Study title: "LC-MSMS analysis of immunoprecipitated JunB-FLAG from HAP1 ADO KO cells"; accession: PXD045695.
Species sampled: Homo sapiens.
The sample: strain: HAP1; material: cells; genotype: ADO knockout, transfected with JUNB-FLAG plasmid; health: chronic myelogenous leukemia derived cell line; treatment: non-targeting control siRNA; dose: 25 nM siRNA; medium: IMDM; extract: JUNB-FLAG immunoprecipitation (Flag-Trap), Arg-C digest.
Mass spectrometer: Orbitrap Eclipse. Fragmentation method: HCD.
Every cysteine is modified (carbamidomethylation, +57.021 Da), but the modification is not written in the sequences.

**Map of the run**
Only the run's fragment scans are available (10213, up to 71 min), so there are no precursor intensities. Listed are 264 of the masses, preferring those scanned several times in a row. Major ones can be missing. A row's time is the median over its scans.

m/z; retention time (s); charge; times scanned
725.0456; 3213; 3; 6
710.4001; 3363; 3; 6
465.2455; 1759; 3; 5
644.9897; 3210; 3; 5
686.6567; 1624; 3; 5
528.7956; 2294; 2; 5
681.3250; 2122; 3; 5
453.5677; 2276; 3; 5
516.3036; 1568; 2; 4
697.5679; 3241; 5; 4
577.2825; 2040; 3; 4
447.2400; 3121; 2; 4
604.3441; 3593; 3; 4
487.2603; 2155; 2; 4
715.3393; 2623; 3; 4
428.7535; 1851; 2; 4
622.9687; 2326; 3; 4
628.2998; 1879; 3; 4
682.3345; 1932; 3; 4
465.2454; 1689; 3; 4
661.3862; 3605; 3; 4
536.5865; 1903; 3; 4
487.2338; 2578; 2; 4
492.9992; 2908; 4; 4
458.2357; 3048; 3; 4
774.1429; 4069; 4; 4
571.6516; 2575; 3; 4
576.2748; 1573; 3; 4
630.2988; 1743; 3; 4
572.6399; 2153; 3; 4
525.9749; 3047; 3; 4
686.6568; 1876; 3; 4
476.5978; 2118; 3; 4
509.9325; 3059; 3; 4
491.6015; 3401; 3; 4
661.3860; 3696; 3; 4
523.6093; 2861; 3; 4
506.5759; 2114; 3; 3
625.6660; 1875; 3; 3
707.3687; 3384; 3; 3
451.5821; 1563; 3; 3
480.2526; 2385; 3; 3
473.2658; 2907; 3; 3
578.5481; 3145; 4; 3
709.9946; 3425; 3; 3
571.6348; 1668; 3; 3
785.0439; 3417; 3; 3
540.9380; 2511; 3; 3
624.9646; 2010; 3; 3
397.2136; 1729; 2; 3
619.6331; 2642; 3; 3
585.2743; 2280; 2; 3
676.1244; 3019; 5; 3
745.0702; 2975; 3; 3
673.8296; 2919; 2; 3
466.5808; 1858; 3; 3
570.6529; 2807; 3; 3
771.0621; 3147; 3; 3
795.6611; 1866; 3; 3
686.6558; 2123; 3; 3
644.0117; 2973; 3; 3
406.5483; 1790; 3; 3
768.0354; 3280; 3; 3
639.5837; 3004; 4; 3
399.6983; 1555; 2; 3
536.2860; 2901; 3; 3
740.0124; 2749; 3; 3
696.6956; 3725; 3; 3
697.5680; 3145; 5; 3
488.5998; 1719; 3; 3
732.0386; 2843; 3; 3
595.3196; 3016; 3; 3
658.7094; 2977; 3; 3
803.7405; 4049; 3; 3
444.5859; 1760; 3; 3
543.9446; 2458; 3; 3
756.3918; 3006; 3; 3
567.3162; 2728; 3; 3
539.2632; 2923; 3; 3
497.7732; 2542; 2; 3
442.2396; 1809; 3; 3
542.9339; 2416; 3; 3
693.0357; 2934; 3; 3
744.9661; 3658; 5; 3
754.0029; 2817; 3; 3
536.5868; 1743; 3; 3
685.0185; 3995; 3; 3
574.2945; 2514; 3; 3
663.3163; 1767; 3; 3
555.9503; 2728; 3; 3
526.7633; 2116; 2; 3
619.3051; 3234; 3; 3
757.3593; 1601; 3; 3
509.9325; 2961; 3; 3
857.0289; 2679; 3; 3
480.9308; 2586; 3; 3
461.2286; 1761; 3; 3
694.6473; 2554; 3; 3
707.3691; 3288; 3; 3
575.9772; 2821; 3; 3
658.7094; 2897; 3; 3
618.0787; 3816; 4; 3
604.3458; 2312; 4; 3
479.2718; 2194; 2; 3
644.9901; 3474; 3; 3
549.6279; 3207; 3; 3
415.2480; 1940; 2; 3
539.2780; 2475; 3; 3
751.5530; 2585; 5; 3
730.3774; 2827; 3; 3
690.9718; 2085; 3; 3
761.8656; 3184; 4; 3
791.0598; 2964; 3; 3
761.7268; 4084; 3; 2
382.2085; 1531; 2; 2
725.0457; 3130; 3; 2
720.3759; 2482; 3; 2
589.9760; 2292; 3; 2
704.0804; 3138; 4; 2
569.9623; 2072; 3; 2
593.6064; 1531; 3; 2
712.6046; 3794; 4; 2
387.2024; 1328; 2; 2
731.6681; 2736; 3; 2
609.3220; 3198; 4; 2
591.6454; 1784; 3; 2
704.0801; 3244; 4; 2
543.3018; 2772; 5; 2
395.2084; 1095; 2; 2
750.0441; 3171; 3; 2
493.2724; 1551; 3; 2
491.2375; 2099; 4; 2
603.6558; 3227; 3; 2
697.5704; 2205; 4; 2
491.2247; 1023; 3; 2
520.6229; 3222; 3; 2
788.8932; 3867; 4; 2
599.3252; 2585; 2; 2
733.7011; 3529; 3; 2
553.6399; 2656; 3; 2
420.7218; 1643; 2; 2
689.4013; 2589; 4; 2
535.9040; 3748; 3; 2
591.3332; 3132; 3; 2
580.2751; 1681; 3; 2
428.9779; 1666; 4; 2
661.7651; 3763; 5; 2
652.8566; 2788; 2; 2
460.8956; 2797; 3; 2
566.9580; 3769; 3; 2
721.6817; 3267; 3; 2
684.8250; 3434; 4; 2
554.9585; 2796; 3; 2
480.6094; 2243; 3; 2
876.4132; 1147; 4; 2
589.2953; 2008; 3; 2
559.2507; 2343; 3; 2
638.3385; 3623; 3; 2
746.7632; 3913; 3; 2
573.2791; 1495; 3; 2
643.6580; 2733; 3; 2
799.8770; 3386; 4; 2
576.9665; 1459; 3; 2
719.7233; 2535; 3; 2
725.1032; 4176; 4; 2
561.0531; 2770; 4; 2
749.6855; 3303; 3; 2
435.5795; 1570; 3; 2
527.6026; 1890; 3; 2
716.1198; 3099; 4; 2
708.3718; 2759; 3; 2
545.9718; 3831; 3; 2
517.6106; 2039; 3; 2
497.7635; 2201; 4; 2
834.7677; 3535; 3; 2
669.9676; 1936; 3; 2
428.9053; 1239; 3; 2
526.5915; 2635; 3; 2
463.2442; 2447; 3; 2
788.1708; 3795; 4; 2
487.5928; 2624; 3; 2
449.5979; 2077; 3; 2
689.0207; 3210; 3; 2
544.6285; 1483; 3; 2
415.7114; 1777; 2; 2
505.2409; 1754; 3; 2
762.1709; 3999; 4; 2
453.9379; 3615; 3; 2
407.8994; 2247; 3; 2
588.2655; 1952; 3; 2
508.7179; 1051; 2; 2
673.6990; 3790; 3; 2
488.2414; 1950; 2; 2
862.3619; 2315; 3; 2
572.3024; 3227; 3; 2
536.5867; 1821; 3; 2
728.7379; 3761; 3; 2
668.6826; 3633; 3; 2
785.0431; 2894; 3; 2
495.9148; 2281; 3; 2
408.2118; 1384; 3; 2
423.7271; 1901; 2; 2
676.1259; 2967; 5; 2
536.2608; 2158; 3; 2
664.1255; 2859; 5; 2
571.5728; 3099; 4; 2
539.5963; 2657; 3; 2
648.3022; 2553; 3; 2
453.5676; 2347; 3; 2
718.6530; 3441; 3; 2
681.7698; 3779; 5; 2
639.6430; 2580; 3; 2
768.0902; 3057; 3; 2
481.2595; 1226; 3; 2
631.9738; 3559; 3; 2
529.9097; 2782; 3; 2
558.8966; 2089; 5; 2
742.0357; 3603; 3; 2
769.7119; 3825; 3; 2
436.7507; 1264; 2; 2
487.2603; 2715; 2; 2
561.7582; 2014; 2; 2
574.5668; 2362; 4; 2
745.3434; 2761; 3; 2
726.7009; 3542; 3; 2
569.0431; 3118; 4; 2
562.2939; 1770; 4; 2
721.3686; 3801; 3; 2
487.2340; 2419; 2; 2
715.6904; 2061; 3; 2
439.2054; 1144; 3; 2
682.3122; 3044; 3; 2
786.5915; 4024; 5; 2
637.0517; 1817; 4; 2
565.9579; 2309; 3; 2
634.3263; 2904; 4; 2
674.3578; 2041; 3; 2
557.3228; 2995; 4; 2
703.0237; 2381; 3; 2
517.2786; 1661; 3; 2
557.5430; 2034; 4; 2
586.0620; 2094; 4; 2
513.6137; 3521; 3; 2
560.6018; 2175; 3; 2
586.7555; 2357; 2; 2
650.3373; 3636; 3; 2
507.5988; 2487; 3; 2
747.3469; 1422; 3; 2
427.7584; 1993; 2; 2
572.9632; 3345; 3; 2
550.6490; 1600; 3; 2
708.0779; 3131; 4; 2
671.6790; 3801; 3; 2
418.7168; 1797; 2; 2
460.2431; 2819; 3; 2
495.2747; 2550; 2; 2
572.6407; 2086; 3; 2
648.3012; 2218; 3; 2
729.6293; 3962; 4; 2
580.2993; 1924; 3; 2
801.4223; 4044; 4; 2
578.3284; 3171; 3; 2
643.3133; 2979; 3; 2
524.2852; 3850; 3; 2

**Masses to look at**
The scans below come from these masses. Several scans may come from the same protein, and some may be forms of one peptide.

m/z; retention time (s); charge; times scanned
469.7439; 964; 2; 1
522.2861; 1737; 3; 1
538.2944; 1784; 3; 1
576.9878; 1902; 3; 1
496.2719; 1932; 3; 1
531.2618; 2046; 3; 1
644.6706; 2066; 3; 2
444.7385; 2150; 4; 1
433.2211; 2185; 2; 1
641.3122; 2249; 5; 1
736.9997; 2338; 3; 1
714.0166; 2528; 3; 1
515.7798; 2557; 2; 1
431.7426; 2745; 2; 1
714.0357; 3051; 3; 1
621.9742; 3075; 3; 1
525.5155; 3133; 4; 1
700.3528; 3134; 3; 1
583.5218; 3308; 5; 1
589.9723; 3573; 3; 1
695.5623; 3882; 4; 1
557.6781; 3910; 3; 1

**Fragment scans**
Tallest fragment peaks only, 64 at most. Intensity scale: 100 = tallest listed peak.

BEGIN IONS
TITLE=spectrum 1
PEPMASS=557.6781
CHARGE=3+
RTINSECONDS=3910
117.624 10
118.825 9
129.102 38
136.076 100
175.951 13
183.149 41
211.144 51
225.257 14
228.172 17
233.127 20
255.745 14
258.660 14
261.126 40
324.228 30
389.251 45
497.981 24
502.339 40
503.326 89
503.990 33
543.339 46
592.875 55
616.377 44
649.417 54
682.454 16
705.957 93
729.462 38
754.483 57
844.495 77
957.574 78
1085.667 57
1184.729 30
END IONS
Candidate: YPLIVKIDLNLLTR, probability 99%
Fragment assignments:
imm(Y) 136.076
int PL-CO 183.149
int PL 211.144
int VK 228.172
a2 233.127
b2 261.126
int PLI 324.228
y3 389.251
y4 502.339
y13 3+ 503.326
y9 2+ 543.339
y10 2+ 592.875
y5 616.377
y11 2+ 649.417
y12 2+ 705.957
y6 729.462
y13 2+ 754.483
y7 844.495
y8 957.574
y9 1085.667
y10 1184.729

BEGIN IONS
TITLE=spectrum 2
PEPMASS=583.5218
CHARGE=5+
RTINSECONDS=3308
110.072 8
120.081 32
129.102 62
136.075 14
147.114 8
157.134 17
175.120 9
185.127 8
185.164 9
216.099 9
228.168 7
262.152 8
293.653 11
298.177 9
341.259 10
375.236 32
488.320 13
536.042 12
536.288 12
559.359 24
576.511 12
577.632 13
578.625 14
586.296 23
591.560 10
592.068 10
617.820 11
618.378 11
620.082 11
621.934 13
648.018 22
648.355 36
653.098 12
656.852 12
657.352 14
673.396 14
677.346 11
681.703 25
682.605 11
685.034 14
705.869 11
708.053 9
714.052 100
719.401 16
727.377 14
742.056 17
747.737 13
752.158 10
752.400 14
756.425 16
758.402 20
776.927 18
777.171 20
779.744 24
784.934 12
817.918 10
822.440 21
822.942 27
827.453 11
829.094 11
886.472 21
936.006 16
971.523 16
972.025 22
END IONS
Candidate: VKIAFNTPTAVQKEEARQDVEALLSR, probability 99%
Fragment assignments:
imm(F) 120.081
y1 175.120
b2 228.168
y2 262.152
b3 341.259
y3 375.236
y4 488.320
b5 559.359
y17 3+ 648.018
y17 3+ isotope 648.355
y18 3+ 681.703
y19 3+ 714.052
y20 3+ 747.737
y13 2+ 758.402
y14 2+ 822.440
y14 2+ isotope 822.942
y15 2+ 886.472
y16 2+ 936.006
y17 2+ 971.523
y17 2+ isotope 972.025

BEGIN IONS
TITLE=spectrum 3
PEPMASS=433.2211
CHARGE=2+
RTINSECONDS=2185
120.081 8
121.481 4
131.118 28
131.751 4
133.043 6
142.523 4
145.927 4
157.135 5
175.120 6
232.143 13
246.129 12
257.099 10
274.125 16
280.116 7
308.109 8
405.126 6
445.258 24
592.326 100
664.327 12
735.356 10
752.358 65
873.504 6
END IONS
Candidate: LCFNVGR, probability 99%
Fragment assignments:
imm(F) 120.081
imm(C(cam)) 133.043
y1 175.120
y2 232.143
a2 246.129
b2 274.125
int CF-CO 280.116
int CF 308.109
y4 445.258
y5 592.326
y6 752.358

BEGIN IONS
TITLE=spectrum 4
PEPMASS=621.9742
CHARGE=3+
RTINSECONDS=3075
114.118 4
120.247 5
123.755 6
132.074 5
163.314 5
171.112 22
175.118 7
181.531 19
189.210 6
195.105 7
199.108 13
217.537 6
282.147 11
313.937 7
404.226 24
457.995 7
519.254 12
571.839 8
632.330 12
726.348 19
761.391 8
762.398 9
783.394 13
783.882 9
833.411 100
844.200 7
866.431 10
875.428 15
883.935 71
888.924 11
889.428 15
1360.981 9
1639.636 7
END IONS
Candidate: PTTIEREFEELDTQR, probability 99%
Fragment assignments:
a2 171.112
y1 175.118
b2 199.108
b3-H2O 282.147
y3 404.226
y4 519.254
y5 632.330
y11 2+ 726.348
y6 761.391
y13 2+ 833.411
y14-NH3 2+ 875.428
y14 2+ 883.935

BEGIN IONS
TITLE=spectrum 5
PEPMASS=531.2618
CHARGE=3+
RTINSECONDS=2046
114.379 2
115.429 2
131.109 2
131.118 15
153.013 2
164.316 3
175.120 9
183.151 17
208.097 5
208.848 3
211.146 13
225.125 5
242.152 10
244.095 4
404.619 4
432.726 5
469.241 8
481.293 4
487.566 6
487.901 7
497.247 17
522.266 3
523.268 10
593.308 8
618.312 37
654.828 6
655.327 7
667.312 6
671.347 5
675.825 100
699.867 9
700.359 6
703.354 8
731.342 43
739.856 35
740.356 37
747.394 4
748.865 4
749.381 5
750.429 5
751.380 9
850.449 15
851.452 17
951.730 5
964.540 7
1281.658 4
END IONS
Candidate: LQDLEERDAFAER, probability 99%
Fragment assignments:
y1 175.120
b2-NH3 225.125
b2 242.152
int QD 244.095
y7 2+ 432.726
y8 2+ 497.247
y4 522.266
y5 593.308
y10 2+ 618.312
y11-NH3 2+ 667.312
y11 2+ 675.825
y12-NH3 2+ 731.342
y12 2+ 739.856
y12 2+ isotope 740.356

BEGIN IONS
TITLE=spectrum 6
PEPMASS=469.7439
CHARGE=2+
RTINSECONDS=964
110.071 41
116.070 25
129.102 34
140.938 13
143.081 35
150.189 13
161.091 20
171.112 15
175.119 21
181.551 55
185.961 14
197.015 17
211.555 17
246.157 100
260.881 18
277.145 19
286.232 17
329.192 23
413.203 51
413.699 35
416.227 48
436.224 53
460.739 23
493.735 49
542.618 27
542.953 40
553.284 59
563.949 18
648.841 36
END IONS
Candidate: LGSQHSPGR, probability 99%
Fragment assignments:
imm(H) 110.071
b2 171.112
y1 175.119
y5 2+ 277.145
y3 329.192
y8 2+ 413.203
y4 416.227
parent-H2O 2+ 460.739
y5 553.284

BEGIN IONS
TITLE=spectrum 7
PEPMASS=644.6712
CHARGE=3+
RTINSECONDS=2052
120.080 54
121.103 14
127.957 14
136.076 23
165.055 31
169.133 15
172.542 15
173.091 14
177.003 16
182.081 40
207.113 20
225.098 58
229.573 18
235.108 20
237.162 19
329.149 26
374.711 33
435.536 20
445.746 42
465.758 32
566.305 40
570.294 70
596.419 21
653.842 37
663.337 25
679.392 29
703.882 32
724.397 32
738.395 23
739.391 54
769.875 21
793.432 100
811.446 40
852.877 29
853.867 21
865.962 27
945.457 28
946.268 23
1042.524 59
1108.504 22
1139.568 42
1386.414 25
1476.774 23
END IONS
Candidate: SHNKVLNPPGGKSSISFY, probability 90%
Fragment assignments:
imm(F) 120.080
imm(Y) 136.076
y1 182.081
int SF-CO 207.113
b2 225.098
int SF 235.108
y2 329.149
b8 2+ 445.746
b5 566.305
y11 2+ 570.294
b6 679.392
b7 793.432
y9 945.457
y10 1042.524
y11 1139.568

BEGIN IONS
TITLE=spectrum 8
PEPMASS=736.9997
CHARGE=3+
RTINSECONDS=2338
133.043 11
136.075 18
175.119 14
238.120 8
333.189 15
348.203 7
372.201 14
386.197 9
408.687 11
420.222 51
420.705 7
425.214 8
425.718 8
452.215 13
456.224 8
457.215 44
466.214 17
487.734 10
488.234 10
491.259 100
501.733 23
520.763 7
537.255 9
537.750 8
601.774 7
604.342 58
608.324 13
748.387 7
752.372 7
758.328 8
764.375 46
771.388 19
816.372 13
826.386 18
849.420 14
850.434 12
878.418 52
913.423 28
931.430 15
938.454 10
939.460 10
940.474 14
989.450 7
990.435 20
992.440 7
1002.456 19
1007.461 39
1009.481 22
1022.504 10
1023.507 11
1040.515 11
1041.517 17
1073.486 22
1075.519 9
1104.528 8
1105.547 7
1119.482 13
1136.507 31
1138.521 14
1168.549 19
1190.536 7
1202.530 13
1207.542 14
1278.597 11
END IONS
Candidate: not identified
A peptide near this m/z would explain some peaks: AHASPFSGALTPSAPPGPEM(+15.99)NR [z=3] - y1 175.119, y7 816.372, b9 826.386, y8 913.423, b11 1040.515, y11 1168.549

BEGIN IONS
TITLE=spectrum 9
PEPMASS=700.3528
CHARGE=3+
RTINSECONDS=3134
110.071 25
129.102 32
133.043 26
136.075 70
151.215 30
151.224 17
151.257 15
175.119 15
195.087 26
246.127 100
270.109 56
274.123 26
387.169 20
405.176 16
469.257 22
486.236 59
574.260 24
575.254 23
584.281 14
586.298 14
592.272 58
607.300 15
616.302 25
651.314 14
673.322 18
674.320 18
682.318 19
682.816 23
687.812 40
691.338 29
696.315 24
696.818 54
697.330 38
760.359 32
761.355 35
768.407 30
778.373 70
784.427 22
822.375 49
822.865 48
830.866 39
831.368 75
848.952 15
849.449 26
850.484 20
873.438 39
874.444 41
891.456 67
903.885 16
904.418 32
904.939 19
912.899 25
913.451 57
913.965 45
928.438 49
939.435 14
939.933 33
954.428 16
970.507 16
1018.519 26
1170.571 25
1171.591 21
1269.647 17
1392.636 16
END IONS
Candidate: CLEEGKLVNKCALDFFR, probability 99%
Fragment assignments:
a1 133.043
y1 175.119
a2 246.127
b2 274.123
y3 469.257
y4 584.281
y6 768.407
y13 2+ 784.427
y14 2+ 848.952
y14 2+ isotope 849.449
y7 928.438
y9 1170.571
y10 1269.647

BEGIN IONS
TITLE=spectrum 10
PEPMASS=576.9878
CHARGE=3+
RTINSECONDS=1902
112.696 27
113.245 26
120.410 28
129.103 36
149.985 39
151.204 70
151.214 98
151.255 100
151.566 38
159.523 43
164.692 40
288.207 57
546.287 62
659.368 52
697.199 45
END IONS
Candidate: KAETKLAEAQIEELR, probability 60%
Fragment assignments:
y2 288.207
y4 546.287
y5 659.368

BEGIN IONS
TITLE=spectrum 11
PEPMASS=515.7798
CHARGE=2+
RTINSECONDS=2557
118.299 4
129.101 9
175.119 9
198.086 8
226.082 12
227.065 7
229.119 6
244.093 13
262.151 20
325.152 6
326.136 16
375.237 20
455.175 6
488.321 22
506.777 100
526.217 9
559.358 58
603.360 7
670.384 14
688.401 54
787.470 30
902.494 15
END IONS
Against scan 2, the neutral mass is about 1883.03 Da lighter. Recurring here: scan 2's y1, y2, y3 and y4.
Candidate: QDVEALLSR, probability 99%
Fragment assignments:
y1 175.119
b2-H2O 226.082
b2-NH3 227.065
int VE 229.119
b2 244.093
y2 262.151
b3-H2O 325.152
b3-NH3 326.136
y3 375.237
b4-NH3 455.175
y4 488.321
parent-H2O 2+ 506.777
b5-NH3 526.217
y5 559.358
y6-H2O 670.384
y6 688.401
y7 787.470
y8 902.494

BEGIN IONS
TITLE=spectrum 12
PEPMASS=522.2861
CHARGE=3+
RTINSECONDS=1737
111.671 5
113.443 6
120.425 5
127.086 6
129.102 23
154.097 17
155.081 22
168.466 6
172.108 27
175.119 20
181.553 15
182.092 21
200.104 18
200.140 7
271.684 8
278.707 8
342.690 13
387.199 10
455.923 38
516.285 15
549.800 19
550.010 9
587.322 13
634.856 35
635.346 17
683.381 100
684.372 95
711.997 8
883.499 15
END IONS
Candidate: QAPGLSQAKPSLPDR, probability 99%
Fragment assignments:
int PG-CO 127.086
int PG 155.081
a2 172.108
y1 175.119
b2-H2O 182.092
b2 200.104
int AK 200.140
y6 2+ 342.690
y3 387.199
y13 3+ 455.923
parent-H2O 3+ 516.285
y10 2+ 549.800
y5 587.322
y12 2+ 634.856
y13 2+ 683.381
y6 684.372
y8 883.499

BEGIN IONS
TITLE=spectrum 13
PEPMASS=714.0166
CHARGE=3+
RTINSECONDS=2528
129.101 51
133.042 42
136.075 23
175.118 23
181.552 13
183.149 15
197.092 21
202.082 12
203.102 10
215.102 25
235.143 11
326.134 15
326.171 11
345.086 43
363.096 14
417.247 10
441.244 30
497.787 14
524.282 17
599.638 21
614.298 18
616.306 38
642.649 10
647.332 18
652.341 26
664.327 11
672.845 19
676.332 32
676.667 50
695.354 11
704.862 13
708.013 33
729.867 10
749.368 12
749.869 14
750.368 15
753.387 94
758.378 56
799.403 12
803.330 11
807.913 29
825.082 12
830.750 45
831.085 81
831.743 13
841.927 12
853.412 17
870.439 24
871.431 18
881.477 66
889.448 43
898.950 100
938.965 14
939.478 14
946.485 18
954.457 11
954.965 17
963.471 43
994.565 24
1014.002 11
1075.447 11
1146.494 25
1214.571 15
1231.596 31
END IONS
Candidate: (+42.01)-ATEGGGKEMNEIKTQFTTR, probability 99%
Fragment assignments:
y1 175.118
b2-H2O 197.092
int TT 203.102
b2 215.102
b3-H2O 326.134
y7 2+ 441.244
y8 2+ 497.787
y4 524.282
y16 3+ 599.638
y17 3+ 642.649
y5 652.341
y11-NH3 2+ 676.332
parent-H2O 3+ 708.013
y12 2+ 749.368
y12 2+ isotope 749.869
y12 2+ 2nd isotope 750.368
y6 753.387
y14 2+ 841.927
y15 2+ 870.439
y7 881.477
y16 2+ 898.950
y17-H2O 2+ 954.457
y17-NH3 2+ 954.965
y17 2+ 963.471
y8 994.565
y18 2+ 1014.002
Probable co-eluting peptide: DSCPLDCKVYVGNLGNNGNKTELER [z=4] - b3 363.096, y3 417.247, y5 647.332, b9 1075.447, y11 1231.596

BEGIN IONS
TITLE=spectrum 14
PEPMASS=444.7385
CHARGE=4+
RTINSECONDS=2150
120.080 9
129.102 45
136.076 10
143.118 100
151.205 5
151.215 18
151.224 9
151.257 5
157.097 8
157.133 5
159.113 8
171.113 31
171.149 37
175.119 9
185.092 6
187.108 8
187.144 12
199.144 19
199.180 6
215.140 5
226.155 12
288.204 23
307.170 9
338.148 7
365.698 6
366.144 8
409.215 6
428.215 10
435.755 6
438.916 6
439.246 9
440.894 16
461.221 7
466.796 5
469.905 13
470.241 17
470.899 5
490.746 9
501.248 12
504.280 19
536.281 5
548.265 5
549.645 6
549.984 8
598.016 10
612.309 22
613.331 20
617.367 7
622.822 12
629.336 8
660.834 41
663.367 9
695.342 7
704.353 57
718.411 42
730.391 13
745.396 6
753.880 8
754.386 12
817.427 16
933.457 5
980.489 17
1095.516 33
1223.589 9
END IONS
Candidate: GLVVSPKDYSTKYRY, probability 99%
Fragment assignments:
imm(Y) 136.076
a2 143.118
int SP-CO 157.097
int VS-CO 159.113
b2 171.113
int VV-CO 171.149
int SP 185.092
int VS 187.108
int VV 199.144
int PK 226.155
y5 2+ 365.698
y6 2+ 409.215
int SPKD 428.215
y10 3+ 440.894
y11 3+ 469.905
y11 3+ isotope 470.241
y7 2+ 490.746
y3 501.248
y8 2+ 548.265
y9 2+ 612.309
y4 629.336
y10 2+ 660.834
y11-H2O 2+ 695.342
y11 2+ 704.353
y5 730.391
y12 2+ 753.880
y12 2+ isotope 754.386
y6 817.427
y7 980.489
y8 1095.516
y9 1223.589

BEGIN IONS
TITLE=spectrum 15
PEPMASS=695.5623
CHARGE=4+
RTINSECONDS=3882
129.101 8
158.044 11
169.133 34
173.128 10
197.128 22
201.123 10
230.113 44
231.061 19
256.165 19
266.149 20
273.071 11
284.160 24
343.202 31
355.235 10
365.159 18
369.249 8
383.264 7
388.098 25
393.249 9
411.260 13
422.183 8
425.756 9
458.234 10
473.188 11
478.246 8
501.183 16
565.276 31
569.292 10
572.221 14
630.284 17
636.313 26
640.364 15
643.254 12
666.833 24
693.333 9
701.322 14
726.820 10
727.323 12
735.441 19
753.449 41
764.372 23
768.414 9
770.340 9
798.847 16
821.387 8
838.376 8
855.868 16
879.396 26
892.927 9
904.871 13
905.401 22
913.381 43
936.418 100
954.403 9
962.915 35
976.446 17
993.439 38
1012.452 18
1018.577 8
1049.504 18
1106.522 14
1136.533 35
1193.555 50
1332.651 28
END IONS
Candidate: (+42.01)-DDDIAALVVDNGSGMCKAGFAGDDAPR, probability 99%
Fragment assignments:
b1 158.044
int IAA 256.165
b2 273.071
int AALV 355.235
int IAAL 369.249
int ALVV 383.264
b3 388.098
y4 458.234
a4 473.188
b4 501.183
b5 572.221
y6 630.284
b6 643.254
y7 701.322
y14 2+ 726.820
y14 2+ isotope 727.323
y15 2+ 770.340
y16 2+ 798.847
y17 2+ 855.868
y18-NH3 2+ 904.871
y9 905.401
y18 2+ 913.381
y19-NH3 2+ 954.403
y19 2+ 962.915
y10 976.446
y20 2+ 1012.452

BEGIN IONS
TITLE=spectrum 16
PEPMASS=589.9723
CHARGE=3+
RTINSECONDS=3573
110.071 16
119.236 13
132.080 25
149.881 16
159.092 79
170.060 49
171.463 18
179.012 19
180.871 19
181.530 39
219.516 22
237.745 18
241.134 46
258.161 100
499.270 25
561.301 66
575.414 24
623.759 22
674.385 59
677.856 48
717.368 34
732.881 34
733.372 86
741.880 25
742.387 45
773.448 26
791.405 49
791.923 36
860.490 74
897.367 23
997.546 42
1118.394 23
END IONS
Candidate: WVQDELHSVLGLSER, probability 99%
Fragment assignments:
imm(H) 110.071
imm(W) 159.092
a2 258.161
y9 2+ 499.270
y5 561.301
y6 674.385
y12 2+ 677.856
b13 2+ 732.881
y13-NH3 2+ 733.372
y13 2+ 741.880
y7 773.448
y14 2+ 791.405
y8 860.490
y9 997.546

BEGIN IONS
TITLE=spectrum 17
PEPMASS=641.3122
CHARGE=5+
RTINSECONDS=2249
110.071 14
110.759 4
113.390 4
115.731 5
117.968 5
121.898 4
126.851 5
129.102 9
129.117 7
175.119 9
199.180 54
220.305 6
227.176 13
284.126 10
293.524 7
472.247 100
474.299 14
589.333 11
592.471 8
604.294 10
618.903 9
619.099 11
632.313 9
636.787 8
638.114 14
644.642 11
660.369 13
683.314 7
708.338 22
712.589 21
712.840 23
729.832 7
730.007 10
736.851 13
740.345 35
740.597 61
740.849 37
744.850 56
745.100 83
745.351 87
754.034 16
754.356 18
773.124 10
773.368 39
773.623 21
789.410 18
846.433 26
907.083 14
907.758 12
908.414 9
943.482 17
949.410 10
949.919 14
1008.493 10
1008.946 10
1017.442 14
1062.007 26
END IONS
Candidate: LIEKECLEKESRDYDVDHPGEADSVLR, probability 90%
Fragment assignments:
imm(H) 110.071
y1 175.119
a2 199.180
b2 227.176
int PGE 284.126
y9 2+ 472.247
y4 474.299
y5 589.333
y6 660.369
b17 3+ 708.338
y7 789.410
y8 846.433
y23 3+ 907.083
y9 943.482
b17 2+ 1062.007

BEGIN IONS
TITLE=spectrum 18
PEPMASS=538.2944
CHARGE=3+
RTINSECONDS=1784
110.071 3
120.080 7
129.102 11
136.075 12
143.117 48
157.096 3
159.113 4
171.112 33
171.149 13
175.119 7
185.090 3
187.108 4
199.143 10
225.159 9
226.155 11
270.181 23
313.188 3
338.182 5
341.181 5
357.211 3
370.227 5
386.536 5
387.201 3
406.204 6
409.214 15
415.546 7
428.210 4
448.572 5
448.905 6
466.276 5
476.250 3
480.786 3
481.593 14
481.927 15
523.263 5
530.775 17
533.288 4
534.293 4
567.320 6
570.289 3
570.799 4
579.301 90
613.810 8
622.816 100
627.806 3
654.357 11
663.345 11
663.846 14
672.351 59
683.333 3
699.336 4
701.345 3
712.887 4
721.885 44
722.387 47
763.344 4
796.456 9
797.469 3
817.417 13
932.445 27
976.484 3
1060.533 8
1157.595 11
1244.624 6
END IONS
Compared with scan 14, this peptide measures about 163.06 Da lighter. Shared peaks include scan 14's b2. Moved by the same mass: scan 14's y3 to 338.182 (y2 here), y4 to 466.276 (y3 here), y5 to 567.320 (y4 here), y6 to 654.357 (y5 here), y7 to 817.417 (y6 here).
Candidate: GLVVSPKDYSTKYR, probability 99%
Fragment assignments:
imm(Y) 136.075
a2 143.117
int VS-CO 159.113
b2 171.112
int VV-CO 171.149
y1 175.119
int VS 187.108
int VV 199.143
int PK 226.155
b3 270.181
int SPK 313.188
y2 338.182
int PKD 341.181
y6 2+ 409.214
int SPKD 428.210
y11 3+ 448.572
y11 3+ isotope 448.905
y3 466.276
y12 3+ 481.593
y12 3+ isotope 481.927
y8 2+ 530.775
y4 567.320
y9 2+ 579.301
y10-H2O 2+ 613.810
y10 2+ 622.816
y5 654.357
y11-H2O 2+ 663.345
y11-H2O 2+ isotope 663.846
y11 2+ 672.351
y12-H2O 2+ 712.887
y12 2+ 721.885
y12 2+ isotope 722.387
b8 796.456
y6 817.417
y7 932.445
y8 1060.533
y9 1157.595
y10 1244.624

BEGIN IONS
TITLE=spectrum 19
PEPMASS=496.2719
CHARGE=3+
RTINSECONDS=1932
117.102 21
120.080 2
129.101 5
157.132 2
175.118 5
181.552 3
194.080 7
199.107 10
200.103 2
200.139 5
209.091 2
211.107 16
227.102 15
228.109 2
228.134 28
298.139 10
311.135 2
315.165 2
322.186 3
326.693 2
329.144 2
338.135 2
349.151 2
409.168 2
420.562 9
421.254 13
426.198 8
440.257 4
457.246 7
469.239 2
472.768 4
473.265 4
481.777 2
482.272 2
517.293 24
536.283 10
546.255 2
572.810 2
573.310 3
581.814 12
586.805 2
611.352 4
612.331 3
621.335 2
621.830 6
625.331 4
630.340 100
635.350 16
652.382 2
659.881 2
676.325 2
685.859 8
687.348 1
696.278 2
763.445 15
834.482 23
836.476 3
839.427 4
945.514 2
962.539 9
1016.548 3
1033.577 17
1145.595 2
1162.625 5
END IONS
Candidate: VQPEAQAKVDVFR, probability 99%
Fragment assignments:
imm(F) 120.080
y1 175.118
int PE-CO 199.107
int AQ 200.103
a2 200.139
int PE-H2O 209.091
b2-NH3 211.107
int PE 227.102
b2 228.134
int PEA 298.139
int EAQ-H2O 311.135
y2 322.186
int EAQ 329.144
y11 3+ 420.562
y3 421.254
int QPEA 426.198
y8-H2O 2+ 472.768
y8-NH3 2+ 473.265
y8 2+ 481.777
y9 2+ 517.293
y4 536.283
y10-H2O 2+ 572.810
y10 2+ 581.814
y11-H2O 2+ 621.335
y11-NH3 2+ 621.830
int PEAQAK 625.331
y11 2+ 630.340
y5 635.350
y12-NH3 2+ 685.859
y6 763.445
y7 834.482
y8-NH3 945.514
y8 962.539
y9-NH3 1016.548
y9 1033.577
y10-NH3 1145.595
y10 1162.625

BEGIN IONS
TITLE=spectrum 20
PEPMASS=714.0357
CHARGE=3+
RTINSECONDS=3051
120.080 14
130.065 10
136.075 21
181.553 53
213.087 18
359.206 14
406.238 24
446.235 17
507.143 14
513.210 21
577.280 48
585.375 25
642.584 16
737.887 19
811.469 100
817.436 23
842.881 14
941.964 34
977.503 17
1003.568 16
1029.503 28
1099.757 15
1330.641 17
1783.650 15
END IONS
Candidate: QLRQQYPDWNPEILPSR, probability 90%
Fragment assignments:
imm(Y) 136.075
y3 359.206
y7 2+ 406.238
int PDWN 513.210
y5 585.375
y7 811.469
b6 817.436
b8 1029.503

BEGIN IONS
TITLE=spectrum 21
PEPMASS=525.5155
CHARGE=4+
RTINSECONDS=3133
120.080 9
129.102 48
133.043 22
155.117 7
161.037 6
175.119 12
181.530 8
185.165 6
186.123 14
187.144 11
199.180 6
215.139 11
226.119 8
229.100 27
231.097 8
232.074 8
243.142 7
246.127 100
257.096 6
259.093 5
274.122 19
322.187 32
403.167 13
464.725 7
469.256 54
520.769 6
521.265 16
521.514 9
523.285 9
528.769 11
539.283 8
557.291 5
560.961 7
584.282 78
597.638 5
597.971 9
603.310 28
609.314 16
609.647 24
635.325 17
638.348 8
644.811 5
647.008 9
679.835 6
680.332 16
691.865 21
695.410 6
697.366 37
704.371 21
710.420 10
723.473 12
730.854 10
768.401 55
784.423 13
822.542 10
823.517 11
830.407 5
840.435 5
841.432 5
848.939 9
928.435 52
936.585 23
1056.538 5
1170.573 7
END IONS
Same neutral mass as scan 9, at another charge and at about the same time. Shared peaks include that scan's y1, y3, y4, y6, y7, y9, y13 2+ and y14 2+.
Candidate: CLEEGKLVNKCALDFFR, probability 99%
Fragment assignments:
imm(F) 120.080
a1 133.043
y1 175.119
int GK 186.123
int EE-CO 231.097
int CA 232.074
a2 246.127
int EE 259.093
b2 274.122
y2 322.187
b3 403.167
y7 2+ 464.725
y3 469.256
y13 3+ 523.285
y8 2+ 528.769
y4 584.282
y15 3+ 609.314
y15 3+ isotope 609.647
y10 2+ 635.325
y16 3+ 647.008
y11 2+ 691.865
y5 697.366
y6 768.401
y13 2+ 784.423
b7 830.407
y14-NH3 2+ 840.435
y14 2+ 848.939
y7 928.435
y8 1056.538
y9 1170.573

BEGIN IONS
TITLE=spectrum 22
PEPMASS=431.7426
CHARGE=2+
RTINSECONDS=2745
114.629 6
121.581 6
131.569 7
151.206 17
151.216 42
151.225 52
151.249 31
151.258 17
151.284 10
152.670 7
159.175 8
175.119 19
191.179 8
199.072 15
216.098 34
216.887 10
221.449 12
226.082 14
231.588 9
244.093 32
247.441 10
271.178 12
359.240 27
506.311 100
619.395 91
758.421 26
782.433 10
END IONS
Candidate: NELFALR, probability 75%
Fragment assignments:
y1 175.119
a2 216.098
b2-H2O 226.082
b2 244.093
y2-NH3 271.178
y3 359.240
y4 506.311
y5 619.395

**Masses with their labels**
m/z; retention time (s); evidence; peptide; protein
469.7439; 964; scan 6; LGSQHSPGR; ABI1
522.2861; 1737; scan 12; QAPGLSQAKPSLPDR; SUGP2
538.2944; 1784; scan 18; GLVVSPKDYSTKYR; TXNL4A
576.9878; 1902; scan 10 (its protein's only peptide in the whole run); KAETKLAEAQIEELR (uncertain); DIABLO, if the peptide is right (rests on one peptide)
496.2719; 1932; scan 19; VQPEAQAKVDVFR; PSME1
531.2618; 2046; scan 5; LQDLEERDAFAER; DHX16
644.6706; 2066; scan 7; SHNKVLNPPGGKSSISFY; JPT2
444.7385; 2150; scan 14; GLVVSPKDYSTKYRY; TXNL4A
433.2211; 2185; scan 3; LCFNVGR; WDR20
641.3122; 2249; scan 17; LIEKECLEKESRDYDVDHPGEADSVLR; SUGP2
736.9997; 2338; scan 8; unknown; -
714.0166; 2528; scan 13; (+42.01)-ATEGGGKEMNEIKTQFTTR; WDR20
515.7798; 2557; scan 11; QDVEALLSR; ITM2A
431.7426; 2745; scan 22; NELFALR (uncertain); -
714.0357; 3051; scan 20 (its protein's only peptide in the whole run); QLRQQYPDWNPEILPSR; ZNF638 (rests on one peptide)
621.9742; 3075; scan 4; PTTIEREFEELDTQR; PTPN2
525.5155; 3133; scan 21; CLEEGKLVNKCALDFFR; NDUFA8
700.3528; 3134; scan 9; CLEEGKLVNKCALDFFR; NDUFA8
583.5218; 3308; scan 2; VKIAFNTPTAVQKEEARQDVEALLSR; ITM2A
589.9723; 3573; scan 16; WVQDELHSVLGLSER; DHX16
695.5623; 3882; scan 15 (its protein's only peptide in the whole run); (+42.01)-DDDIAALVVDNGSGMCKAGFAGDDAPR; ACTB (rests on one peptide)
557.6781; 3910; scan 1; YPLIVKIDLNLLTR; AFF4

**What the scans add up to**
- Scans 2 and 11: 2 peptides of Integral membrane protein 2A (ITM2A, O43736). These scans cover residues 2-27 of its 263 residues.
- Scans 3 and 13: 2 peptides of WD repeat-containing protein 20 (WDR20, Q8TBZ3). These scans cover residues 2-20 and 65-71 of its 569 residues.
- Scans 5 and 16: 2 peptides of Pre-mRNA-splicing factor ATP-dependent RNA helicase DHX16 (DHX16, O60231). These scans cover residues 10-24 and 172-184 of its 1041 residues.
- Scans 12 and 17: 2 peptides of SURP and G-patch domain-containing protein 2 (SUGP2, Q8IX01). These scans cover residues 178-204 and 716-730 of its 1082 residues.
- Scans 14 and 18: 2 peptides of Thioredoxin-like protein 4A (TXNL4A, P83876). These scans cover residues 128-142 of its 142 residues.